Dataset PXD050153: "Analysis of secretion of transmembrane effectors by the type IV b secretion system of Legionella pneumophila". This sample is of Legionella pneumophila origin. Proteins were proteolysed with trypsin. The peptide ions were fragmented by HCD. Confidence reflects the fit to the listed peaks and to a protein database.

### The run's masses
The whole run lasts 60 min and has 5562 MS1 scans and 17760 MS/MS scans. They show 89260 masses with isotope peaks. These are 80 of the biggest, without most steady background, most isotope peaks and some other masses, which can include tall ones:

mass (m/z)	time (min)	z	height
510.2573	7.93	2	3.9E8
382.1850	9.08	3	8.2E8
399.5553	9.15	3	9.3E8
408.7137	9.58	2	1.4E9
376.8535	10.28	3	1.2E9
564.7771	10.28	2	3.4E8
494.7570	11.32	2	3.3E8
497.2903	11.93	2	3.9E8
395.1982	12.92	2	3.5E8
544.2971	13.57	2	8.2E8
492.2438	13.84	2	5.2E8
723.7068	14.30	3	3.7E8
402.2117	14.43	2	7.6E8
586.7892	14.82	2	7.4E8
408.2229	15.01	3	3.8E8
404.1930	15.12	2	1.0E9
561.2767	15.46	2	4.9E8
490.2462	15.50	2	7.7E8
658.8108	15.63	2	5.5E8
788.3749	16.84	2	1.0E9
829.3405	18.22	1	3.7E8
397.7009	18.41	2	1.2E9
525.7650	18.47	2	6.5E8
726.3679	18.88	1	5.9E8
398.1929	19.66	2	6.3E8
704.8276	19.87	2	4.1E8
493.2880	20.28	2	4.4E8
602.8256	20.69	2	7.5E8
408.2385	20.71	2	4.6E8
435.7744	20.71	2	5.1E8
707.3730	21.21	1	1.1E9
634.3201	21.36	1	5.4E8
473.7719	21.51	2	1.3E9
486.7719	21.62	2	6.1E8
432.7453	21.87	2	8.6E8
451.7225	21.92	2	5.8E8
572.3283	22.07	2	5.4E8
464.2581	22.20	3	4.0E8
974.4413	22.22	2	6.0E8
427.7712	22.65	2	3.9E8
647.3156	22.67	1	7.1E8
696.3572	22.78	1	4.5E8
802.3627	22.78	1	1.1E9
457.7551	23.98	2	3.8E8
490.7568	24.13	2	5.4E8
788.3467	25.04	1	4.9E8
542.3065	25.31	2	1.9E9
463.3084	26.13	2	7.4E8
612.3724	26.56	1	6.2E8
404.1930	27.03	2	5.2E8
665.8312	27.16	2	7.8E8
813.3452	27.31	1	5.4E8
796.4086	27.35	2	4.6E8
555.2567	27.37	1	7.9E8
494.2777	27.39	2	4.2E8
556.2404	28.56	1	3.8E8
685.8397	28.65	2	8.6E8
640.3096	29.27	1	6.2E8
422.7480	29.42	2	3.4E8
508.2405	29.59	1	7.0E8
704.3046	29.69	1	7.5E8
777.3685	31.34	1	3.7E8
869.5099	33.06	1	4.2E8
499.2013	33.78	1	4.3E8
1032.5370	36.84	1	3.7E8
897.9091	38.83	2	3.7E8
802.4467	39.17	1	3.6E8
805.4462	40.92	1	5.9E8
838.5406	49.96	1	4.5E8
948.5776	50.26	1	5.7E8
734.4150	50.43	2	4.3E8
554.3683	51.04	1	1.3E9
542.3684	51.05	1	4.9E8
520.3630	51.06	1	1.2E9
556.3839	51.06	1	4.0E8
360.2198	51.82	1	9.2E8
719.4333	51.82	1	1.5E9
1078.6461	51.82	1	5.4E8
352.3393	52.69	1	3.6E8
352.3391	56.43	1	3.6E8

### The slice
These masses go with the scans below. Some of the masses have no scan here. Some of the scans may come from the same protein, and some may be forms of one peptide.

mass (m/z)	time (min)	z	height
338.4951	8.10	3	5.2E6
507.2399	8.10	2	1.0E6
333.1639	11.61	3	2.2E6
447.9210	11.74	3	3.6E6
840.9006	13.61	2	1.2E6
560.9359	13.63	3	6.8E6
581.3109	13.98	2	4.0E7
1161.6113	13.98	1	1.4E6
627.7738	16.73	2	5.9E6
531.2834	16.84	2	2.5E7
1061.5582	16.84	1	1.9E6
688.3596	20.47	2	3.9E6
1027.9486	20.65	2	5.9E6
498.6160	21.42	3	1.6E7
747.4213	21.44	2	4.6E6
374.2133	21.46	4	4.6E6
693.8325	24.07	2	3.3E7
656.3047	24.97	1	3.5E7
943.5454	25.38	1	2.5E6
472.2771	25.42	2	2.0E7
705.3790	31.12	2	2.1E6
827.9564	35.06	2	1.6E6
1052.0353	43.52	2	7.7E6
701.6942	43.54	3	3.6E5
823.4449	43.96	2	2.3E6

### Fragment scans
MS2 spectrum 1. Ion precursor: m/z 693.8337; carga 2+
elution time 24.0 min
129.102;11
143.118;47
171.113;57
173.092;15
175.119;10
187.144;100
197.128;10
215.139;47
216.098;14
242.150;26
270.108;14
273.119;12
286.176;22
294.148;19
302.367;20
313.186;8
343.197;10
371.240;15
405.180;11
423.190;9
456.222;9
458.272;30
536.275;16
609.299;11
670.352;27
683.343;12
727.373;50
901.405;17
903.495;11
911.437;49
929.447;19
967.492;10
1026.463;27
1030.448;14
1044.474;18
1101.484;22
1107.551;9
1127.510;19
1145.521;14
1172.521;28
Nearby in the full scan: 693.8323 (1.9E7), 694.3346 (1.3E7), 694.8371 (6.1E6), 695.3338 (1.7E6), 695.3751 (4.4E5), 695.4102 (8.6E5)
Identified fragments:
y1-H2O: 129.102
a2: 187.144
b2-H2O: 197.128
b2: 215.139
b3: 286.176
y5: 609.299
y7: 901.405
y8: 1030.448
y9: 1101.484
y10: 1172.521
Top candidate: TLAAEYENSFNK (90%)
Source protein: Fimbrial biogenesis and twitching motility protein PilF (lpg1546, Q5ZV94)

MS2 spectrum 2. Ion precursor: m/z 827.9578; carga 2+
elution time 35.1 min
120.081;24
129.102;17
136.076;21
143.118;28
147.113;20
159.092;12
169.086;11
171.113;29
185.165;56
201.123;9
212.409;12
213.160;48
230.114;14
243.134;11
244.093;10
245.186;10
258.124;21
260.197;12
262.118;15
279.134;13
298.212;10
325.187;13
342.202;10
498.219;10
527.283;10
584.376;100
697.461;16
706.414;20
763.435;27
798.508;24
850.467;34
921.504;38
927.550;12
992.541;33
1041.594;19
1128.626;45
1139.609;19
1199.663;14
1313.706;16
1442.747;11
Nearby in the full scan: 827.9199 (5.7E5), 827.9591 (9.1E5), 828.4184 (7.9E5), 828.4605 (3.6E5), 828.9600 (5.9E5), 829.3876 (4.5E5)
Identified fragments:
y1-H2O: 129.102
y1: 147.113
a2: 185.165
b2: 213.160
internal-LE: 243.134
internal-EN: 244.093
y2: 260.197
internal-LPN: 325.187
b3: 342.202
b5: 527.283
y5: 584.376
y6: 697.461
y7: 798.508
y8: 927.550
y9: 1041.594
y10: 1128.626
y11: 1199.663
y12: 1313.706
y13: 1442.747
Top candidate: VLENASNETLPNLLK (99%)
Source protein: Beta-lactamase (JBJ86_06100, A0AAN5T0G1)

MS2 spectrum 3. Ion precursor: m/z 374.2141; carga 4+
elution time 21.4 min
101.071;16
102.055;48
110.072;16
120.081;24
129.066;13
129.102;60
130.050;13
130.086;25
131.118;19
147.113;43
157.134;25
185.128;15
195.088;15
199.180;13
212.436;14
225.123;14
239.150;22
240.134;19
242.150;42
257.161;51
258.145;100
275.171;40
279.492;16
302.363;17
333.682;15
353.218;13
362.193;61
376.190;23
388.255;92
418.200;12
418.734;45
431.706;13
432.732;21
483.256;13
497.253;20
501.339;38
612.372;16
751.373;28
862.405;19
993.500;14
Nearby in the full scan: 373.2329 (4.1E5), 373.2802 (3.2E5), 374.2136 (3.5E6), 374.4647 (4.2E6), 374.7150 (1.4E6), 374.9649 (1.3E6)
Identified fragments:
imm Q: 101.071
imm E: 102.055
imm H: 110.072
y1-H2O: 129.102
y1-NH3: 130.086
y1: 147.113
internal-AL-CO: 157.134
internal-AL: 185.128
internal-GH: 195.088
internal-LQ: 242.150
y2-H2O: 257.161
y2-NH3: 258.145
y2: 275.171
b7++: 376.190
y3: 388.255
b8++: 432.732
b9++: 497.253
y4: 501.339
y5-H2O: 612.372
b7: 751.373
b9: 993.500
Top candidate: IGHDKEALELLQK (99%)
Source protein: Fimbrial biogenesis and twitching motility protein PilF (lpg1546, Q5ZV94)

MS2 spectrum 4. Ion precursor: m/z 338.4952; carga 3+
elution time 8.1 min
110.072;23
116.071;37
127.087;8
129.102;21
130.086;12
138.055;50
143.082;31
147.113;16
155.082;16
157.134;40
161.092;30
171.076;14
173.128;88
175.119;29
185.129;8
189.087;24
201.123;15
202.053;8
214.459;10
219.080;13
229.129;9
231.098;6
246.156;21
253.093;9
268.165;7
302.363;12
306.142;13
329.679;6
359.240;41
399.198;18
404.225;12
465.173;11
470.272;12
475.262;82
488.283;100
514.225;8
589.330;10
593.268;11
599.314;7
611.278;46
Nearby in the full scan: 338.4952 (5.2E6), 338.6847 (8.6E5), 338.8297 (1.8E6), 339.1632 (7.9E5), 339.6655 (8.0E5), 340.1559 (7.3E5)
Identified fragments:
imm H: 110.072
y1-H2O: 129.102
y1-NH3: 130.086
y1: 147.113
b2-CH4SO: 155.082
b2: 219.080
y5++: 306.142
y3: 399.198
y4: 514.225
y5-H2O: 593.268
y5: 611.278
Top candidate: AM(ox)AIPDHDK (99%)
Source protein: Fimbrial biogenesis and twitching motility protein PilF (lpg1546, Q5ZV94)

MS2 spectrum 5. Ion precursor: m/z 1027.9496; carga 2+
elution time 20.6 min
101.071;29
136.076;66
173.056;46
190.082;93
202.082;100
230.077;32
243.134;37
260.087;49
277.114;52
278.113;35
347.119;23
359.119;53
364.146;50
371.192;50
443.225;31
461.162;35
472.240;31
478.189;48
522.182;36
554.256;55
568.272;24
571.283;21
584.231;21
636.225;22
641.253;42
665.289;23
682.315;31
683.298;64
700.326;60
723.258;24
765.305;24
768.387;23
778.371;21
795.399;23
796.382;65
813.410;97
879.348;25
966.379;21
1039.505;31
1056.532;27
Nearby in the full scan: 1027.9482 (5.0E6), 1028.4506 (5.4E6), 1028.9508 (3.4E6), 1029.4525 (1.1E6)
Identified fragments:
imm Q: 101.071
imm Y: 136.076
y2-NH3: 173.056
y2: 190.082
internal-NS: 202.082
internal-ND: 230.077
b2: 243.134
y3-NH3: 260.087
y3: 277.114
internal-YN: 278.113
y4-NH3: 347.119
internal-NDE: 359.119
y4: 364.146
b3: 371.192
internal-TNNI: 443.225
y5-NH3: 461.162
b4: 472.240
y5: 478.189
internal-NDEY: 522.182
b5-H2O: 568.272
y6: 641.253
b6-H2O: 682.315
b6-NH3: 683.298
b6: 700.326
b7-H2O: 795.399
b7-NH3: 796.382
b7: 813.410
b10-NH3: 1039.505
b10: 1056.532
Top candidate: LEQTNNISGVNDEYNSSNG (99%)
Source protein: Fimbrial biogenesis and twitching motility protein PilF (lpg1546, Q5ZV94)

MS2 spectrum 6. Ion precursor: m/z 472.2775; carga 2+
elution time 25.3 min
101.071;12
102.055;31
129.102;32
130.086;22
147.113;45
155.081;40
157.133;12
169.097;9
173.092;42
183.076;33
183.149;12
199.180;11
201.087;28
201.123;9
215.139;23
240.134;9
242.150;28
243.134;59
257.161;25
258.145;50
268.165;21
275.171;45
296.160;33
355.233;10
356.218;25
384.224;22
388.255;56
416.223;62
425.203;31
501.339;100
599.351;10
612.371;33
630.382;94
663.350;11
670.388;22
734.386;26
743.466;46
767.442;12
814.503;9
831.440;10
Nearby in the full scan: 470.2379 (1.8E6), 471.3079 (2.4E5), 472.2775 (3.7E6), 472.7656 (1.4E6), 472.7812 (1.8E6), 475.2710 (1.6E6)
Relative to scan 3, the neutral mass is about 550.29 Da lighter. Shared peaks include that scan's y1, y2, y3 and y4. Moved by the same mass: that scan's b7 to 201.087 (b2 here).
Identified fragments:
imm Q: 101.071
a1: 102.055
y1-H2O: 129.102
y1-NH3: 130.086
y1: 147.113
a2: 173.092
b2-H2O: 183.076
b2: 201.087
internal-LE-CO: 215.139
internal-LQ: 242.150
internal-LE: 243.134
y2-H2O: 257.161
y2-NH3: 258.145
y2: 275.171
b3-H2O: 296.160
internal-LLQ: 355.233
internal-LEL: 356.218
y3: 388.255
b4-H2O: 425.203
y4: 501.339
y5-H2O: 612.371
y5: 630.382
y6: 743.466
y7: 814.503
Top candidate: EALELLQK (99%)
Source protein: Fimbrial biogenesis and twitching motility protein PilF (lpg1546, Q5ZV94)

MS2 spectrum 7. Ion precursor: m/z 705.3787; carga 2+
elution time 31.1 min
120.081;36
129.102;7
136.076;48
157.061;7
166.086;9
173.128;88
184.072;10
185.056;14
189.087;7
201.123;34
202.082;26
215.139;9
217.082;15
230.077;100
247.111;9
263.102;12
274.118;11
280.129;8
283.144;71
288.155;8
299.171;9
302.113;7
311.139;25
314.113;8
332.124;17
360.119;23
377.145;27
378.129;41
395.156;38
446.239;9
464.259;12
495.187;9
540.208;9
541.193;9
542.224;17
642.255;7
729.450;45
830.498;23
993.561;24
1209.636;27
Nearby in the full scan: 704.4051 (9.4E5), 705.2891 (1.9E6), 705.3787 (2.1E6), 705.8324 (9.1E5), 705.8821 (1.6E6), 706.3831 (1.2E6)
Identified fragments:
y1-H2O: 129.102
imm Y: 136.076
a2: 173.128
b2: 201.123
b3: 288.155
y7: 729.450
y8: 830.498
y9: 993.561
y11: 1209.636
Top candidate: SISEYTPSLTAIK (85%)
Source protein: Probable fructose-bisphosphate aldolase class 1 (fda, A0A378KD26)

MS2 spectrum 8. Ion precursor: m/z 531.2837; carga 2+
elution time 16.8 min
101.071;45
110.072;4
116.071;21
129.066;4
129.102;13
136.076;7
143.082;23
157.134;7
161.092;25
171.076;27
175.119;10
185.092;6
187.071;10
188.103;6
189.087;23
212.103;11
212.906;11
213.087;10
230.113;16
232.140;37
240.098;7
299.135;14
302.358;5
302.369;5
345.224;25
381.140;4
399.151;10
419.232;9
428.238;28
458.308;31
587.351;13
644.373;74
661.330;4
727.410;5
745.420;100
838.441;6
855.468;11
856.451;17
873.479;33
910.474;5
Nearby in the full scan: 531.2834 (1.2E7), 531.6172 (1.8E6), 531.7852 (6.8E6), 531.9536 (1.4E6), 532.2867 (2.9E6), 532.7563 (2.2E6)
Identified fragments:
imm Q: 101.071
a2: 161.092
b2-H2O: 171.076
y1: 175.119
internal-GE: 187.071
b2: 189.087
internal-TQ-H2O: 212.103
internal-TQ: 230.113
y2: 232.140
b3-H2O: 299.135
y3: 345.224
y8-H2O++: 428.238
y4: 458.308
y5: 587.351
y6: 644.373
y7-H2O: 727.410
y7: 745.420
y8-H2O: 855.468
y8-NH3: 856.451
y8: 873.479
Top candidate: STQTGELLGR (99%)
Source protein: Outer membrane protein assembly factor BamB (bamB, Q5X521)

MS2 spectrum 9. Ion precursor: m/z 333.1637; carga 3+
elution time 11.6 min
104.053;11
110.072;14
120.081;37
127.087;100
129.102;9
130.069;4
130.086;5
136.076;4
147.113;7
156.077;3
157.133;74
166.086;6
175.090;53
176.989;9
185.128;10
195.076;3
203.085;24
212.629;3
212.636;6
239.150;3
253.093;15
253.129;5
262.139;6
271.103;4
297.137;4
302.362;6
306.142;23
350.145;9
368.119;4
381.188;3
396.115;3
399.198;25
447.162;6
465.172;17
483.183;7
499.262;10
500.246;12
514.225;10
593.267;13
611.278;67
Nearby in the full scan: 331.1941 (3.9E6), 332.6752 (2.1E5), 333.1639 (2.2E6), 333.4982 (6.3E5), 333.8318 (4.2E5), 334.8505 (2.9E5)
Against scan 4, the neutral mass is about 15.99 Da lighter. Shared peaks include scan 4's y1, y3, y4, y5 and y5++. Shifted by that mass: that scan's b2 to 203.085.
Identified fragments:
imm M: 104.053
imm H: 110.072
y1-H2O: 129.102
y1-NH3: 130.086
y1: 147.113
internal-AI-CO: 157.133
a2: 175.090
internal-AI: 185.128
b2: 203.085
internal-DH: 253.093
y2: 262.139
y5-H2O++: 297.137
y5++: 306.142
internal-PDH: 350.145
internal-DHD: 368.119
y3-H2O: 381.188
y3: 399.198
internal-PDHD: 465.172
y4: 514.225
y5-H2O: 593.267
y5: 611.278
Top candidate: AMAIPDHDK (99%)
Source protein: Fimbrial biogenesis and twitching motility protein PilF (lpg1546, Q5ZV94)

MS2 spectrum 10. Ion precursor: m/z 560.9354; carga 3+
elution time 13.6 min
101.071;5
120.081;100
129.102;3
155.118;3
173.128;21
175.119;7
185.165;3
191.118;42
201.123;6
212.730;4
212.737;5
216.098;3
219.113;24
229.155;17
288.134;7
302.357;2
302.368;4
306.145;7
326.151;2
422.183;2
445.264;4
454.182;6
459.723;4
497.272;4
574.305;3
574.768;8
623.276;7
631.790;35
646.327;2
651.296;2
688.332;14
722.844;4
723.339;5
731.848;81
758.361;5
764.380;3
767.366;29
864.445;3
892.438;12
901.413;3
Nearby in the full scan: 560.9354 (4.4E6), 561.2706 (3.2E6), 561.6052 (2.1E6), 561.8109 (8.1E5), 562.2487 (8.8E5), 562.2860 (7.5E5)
Identified fragments:
imm F: 120.081
internal-SI-CO: 173.128
y1: 175.119
a2: 191.118
internal-SI: 201.123
internal-NT: 216.098
b2: 219.113
b3-H2O: 288.134
b3: 306.145
y3: 445.264
y7++: 459.723
y4: 574.305
y9++: 574.768
y10-NH3++: 623.276
y10++: 631.790
y11++: 688.332
y12-H2O++: 722.844
y12-NH3++: 723.339
y12++: 731.848
y13-H2O++: 758.361
y13++: 767.366
y7-NH3: 901.413
Top candidate: FASINTENTEENRR (99%)
Source protein: Probable fructose-bisphosphate aldolase class 1 (fda, A0A378KD26)

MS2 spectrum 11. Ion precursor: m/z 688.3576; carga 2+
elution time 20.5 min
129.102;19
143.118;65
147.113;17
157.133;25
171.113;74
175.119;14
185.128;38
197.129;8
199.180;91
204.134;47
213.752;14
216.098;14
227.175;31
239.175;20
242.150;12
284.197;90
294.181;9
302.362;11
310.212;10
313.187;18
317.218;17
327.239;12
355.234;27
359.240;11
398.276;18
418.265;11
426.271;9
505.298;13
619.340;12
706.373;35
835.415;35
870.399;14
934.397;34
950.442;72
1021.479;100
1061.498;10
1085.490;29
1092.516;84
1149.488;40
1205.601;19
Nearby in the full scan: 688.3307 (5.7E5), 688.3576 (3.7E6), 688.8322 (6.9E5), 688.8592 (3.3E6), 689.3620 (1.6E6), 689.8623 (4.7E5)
Identified fragments:
y1-H2O: 129.102
a2: 143.118
y1: 147.113
internal-LA-CO: 157.133
b2: 171.113
internal-LA: 185.128
internal-IL-CO: 199.180
y2: 204.134
internal-IL: 227.175
b3: 284.197
y3: 317.218
a4: 327.239
b4: 355.234
a5: 398.276
y4: 418.265
b5: 426.271
y5: 505.298
y6: 619.340
y7: 706.373
y8: 835.415
y9: 950.442
y10: 1021.479
y11: 1092.516
y12: 1205.601
Top candidate: GILAADESNSTIGK (99%)
Source protein: Probable fructose-bisphosphate aldolase class 1 (fda, A0A378KD26)

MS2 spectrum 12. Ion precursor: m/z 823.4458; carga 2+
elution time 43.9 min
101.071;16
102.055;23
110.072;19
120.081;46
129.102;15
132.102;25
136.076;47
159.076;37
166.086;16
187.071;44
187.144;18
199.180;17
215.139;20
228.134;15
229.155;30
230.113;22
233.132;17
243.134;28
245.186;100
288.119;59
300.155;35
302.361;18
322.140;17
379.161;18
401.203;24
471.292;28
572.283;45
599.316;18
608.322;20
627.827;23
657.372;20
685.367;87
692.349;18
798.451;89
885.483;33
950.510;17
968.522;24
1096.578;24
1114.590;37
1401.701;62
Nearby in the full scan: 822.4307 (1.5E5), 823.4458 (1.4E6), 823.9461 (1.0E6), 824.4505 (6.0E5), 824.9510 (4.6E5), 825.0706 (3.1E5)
Identified fragments:
imm Q: 101.071
imm E: 102.055
imm H: 110.072
y1: 132.102
imm Y: 136.076
b2: 159.076
internal-GE: 187.071
internal-EL-CO: 215.139
internal-TQ: 230.113
internal-EL: 243.134
y2: 245.186
internal-TGE: 288.119
internal-GEL: 300.155
b3: 322.140
internal-TGEL: 401.203
b5: 572.283
b11-H2O++: 599.316
b11++: 608.322
b12-H2O++: 627.827
a6: 657.372
b6: 685.367
b13-H2O++: 692.349
b7: 798.451
b8: 885.483
b9-H2O: 968.522
b10-H2O: 1096.578
b10: 1114.590
b13: 1401.701
Top candidate: TGYLHILSTQTGELL (99%)
Source protein: Outer membrane protein assembly factor BamB (bamB, Q5X521)

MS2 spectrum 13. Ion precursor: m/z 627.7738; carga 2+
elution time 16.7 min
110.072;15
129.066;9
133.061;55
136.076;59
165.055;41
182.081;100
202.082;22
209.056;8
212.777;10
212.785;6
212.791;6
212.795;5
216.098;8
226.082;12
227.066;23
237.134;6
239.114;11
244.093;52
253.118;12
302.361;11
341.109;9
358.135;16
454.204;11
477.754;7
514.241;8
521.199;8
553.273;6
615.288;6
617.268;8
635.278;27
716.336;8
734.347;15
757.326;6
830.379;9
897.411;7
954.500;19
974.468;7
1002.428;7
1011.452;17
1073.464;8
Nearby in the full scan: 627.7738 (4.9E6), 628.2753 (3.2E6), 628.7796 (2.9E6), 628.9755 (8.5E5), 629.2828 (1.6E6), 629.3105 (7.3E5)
Identified fragments:
imm H: 110.072
internal-GA: 129.066
imm Y: 136.076
y1: 182.081
a2: 216.098
b2-H2O: 226.082
b2-NH3: 227.066
internal-VH: 237.134
internal-HT: 239.114
b2: 244.093
y2: 253.118
b3-NH3: 341.109
b3: 358.135
internal-NYVH: 514.241
b4: 521.199
y6-H2O: 617.268
y6: 635.278
y7-H2O: 716.336
y7: 734.347
b6: 757.326
y8: 897.411
b9: 1002.428
y9: 1011.452
b10: 1073.464
Top candidate: DQNYVHTSGAY (99%)
Source protein: Fimbrial biogenesis and twitching motility protein PilF (lpg1546, Q5ZV94)

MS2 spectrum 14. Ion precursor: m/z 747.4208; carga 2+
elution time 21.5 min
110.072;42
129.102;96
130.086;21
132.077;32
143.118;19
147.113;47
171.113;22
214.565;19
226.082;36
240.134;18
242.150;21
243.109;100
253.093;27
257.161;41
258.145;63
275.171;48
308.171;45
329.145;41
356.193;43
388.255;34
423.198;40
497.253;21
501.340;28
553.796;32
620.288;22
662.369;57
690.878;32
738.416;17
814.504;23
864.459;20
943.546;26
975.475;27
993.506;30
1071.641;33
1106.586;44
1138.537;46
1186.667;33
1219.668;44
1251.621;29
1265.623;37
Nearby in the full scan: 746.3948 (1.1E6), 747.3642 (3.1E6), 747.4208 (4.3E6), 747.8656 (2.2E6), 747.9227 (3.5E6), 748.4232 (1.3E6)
Same neutral mass as scan 3, at another charge and at about the same time. The peaks in common include that scan's b9, b9++, y1, y2, y3 and y4.
Identified fragments:
imm H: 110.072
y1-H2O: 129.102
y1-NH3: 130.086
a2: 143.118
y1: 147.113
b2: 171.113
internal-LQ: 242.150
internal-HD: 253.093
y2-H2O: 257.161
y2-NH3: 258.145
y2: 275.171
b3: 308.171
y3: 388.255
b4: 423.198
b9++: 497.253
y4: 501.340
b10++: 553.796
y11++: 662.369
y12++: 690.878
parent-H2O++: 738.416
y7: 814.504
b8: 864.459
y8: 943.546
b9: 993.506
y9: 1071.641
b10: 1106.586
y10: 1186.667
b11: 1219.668
Top candidate: IGHDKEALELLQK (99%)
Source protein: Fimbrial biogenesis and twitching motility protein PilF (lpg1546, Q5ZV94)

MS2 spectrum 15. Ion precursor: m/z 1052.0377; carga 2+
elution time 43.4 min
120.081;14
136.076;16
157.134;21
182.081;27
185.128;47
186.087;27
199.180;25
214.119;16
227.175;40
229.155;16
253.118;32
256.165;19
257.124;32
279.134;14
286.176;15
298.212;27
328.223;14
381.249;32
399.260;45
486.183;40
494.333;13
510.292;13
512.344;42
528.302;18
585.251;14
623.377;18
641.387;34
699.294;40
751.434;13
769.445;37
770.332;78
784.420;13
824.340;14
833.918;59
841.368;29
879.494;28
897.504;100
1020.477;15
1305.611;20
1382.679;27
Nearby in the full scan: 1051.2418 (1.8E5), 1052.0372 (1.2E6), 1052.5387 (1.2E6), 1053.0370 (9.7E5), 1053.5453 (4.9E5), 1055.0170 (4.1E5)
Identified fragments:
imm Y: 136.076
internal-AL-CO: 157.134
y1: 182.081
internal-AL: 185.128
internal-NA: 186.087
a2: 199.180
internal-VN: 214.119
b2: 227.175
y2: 253.118
internal-AAL: 256.165
internal-QQ: 257.124
internal-LTA: 286.176
b3: 328.223
b4-H2O: 381.249
b4: 399.260
internal-PDSAD: 486.183
b5-H2O: 494.333
b5: 512.344
internal-PDSADV: 585.251
b6-H2O: 623.377
b6: 641.387
b7-H2O: 751.434
b7: 769.445
b8-H2O: 879.494
b8: 897.504
b13: 1382.679
Top candidate: LLTALEQQPDSADVNAALAY (99%)
Source protein: Fimbrial biogenesis and twitching motility protein PilF (lpg1546, Q5ZV94)

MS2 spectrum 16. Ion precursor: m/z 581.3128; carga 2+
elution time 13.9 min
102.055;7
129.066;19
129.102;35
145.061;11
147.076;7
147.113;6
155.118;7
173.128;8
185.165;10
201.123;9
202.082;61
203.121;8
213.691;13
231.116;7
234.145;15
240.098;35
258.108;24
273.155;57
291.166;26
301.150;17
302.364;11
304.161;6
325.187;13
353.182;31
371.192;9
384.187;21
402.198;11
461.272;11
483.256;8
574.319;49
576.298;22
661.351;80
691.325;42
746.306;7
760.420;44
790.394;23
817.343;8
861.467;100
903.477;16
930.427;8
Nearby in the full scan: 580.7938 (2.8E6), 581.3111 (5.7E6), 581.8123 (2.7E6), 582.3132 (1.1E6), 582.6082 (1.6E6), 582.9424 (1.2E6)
Identified fragments:
y1-H2O: 129.102
b2: 145.061
y1: 147.113
internal-VT-CO: 173.128
internal-VT: 201.123
b3: 202.082
y3-H2O: 273.155
y3: 291.166
b4: 301.150
internal-VSPS: 371.192
b5-H2O: 384.187
b5: 402.198
b6-H2O: 483.256
y6: 574.319
y7: 661.351
y8: 760.420
y9: 861.467
Top candidate: SGGVTVSPSVSGK (90%)
Source protein: Outer membrane protein assembly factor BamB (bamB, Q5X521)

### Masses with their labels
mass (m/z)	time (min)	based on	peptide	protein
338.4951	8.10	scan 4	AM(ox)AIPDHDK	Fimbrial biogenesis and twitching motility protein PilF (Q5ZV94)
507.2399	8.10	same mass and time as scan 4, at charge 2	AM(ox)AIPDHDK	Fimbrial biogenesis and twitching motility protein PilF (Q5ZV94)
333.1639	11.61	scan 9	AMAIPDHDK	Fimbrial biogenesis and twitching motility protein PilF (Q5ZV94)
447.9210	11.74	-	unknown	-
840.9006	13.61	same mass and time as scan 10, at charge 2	FASINTENTEENRR	fda
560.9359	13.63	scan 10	FASINTENTEENRR	fda
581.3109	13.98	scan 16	SGGVTVSPSVSGK	bamB
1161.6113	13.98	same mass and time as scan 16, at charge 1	SGGVTVSPSVSGK	bamB
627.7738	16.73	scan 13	DQNYVHTSGAY	Fimbrial biogenesis and twitching motility protein PilF (Q5ZV94)
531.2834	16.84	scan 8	STQTGELLGR	bamB
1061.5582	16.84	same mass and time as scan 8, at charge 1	STQTGELLGR	bamB
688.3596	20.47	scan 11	GILAADESNSTIGK	fda
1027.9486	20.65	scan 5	LEQTNNISGVNDEYNSSNG	Fimbrial biogenesis and twitching motility protein PilF (Q5ZV94)
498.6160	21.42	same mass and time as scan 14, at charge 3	IGHDKEALELLQK	Fimbrial biogenesis and twitching motility protein PilF (Q5ZV94)
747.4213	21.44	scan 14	IGHDKEALELLQK	Fimbrial biogenesis and twitching motility protein PilF (Q5ZV94)
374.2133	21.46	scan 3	IGHDKEALELLQK	Fimbrial biogenesis and twitching motility protein PilF (Q5ZV94)
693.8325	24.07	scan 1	TLAAEYENSFNK	Fimbrial biogenesis and twitching motility protein PilF (Q5ZV94)
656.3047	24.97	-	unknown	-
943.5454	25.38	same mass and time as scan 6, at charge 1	EALELLQK	Fimbrial biogenesis and twitching motility protein PilF (Q5ZV94)
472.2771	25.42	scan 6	EALELLQK	Fimbrial biogenesis and twitching motility protein PilF (Q5ZV94)
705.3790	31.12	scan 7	SISEYTPSLTAIK	fda
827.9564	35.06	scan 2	VLENASNETLPNLLK	Beta-lactamase (A0AAN5T0G1)
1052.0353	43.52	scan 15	LLTALEQQPDSADVNAALAY	Fimbrial biogenesis and twitching motility protein PilF (Q5ZV94)
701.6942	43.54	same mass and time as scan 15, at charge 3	LLTALEQQPDSADVNAALAY	Fimbrial biogenesis and twitching motility protein PilF (Q5ZV94)
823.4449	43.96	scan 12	TGYLHILSTQTGELL	bamB

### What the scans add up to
- Scans 1, 3, 4, 5, 6, 9, 13, 14 and 15: 7 peptides of Fimbrial biogenesis and twitching motility protein PilF (lpg1546, Q5ZV94). These scans cover residues 64-83, 138-148, 155-163, 192-204 and 230-260 of its 260 residues.
- Scans 7, 10 and 11: 3 peptides of Probable fructose-bisphosphate aldolase class 1 (fda, A0A378KD26). These scans cover residues 19-32, 34-47 and 142-154 of its 336 residues.
- Scans 8, 12 and 16: 3 peptides of Outer membrane protein assembly factor BamB (bamB, Q5X521). These scans cover residues 335-351 and 355-367 of its 384 residues.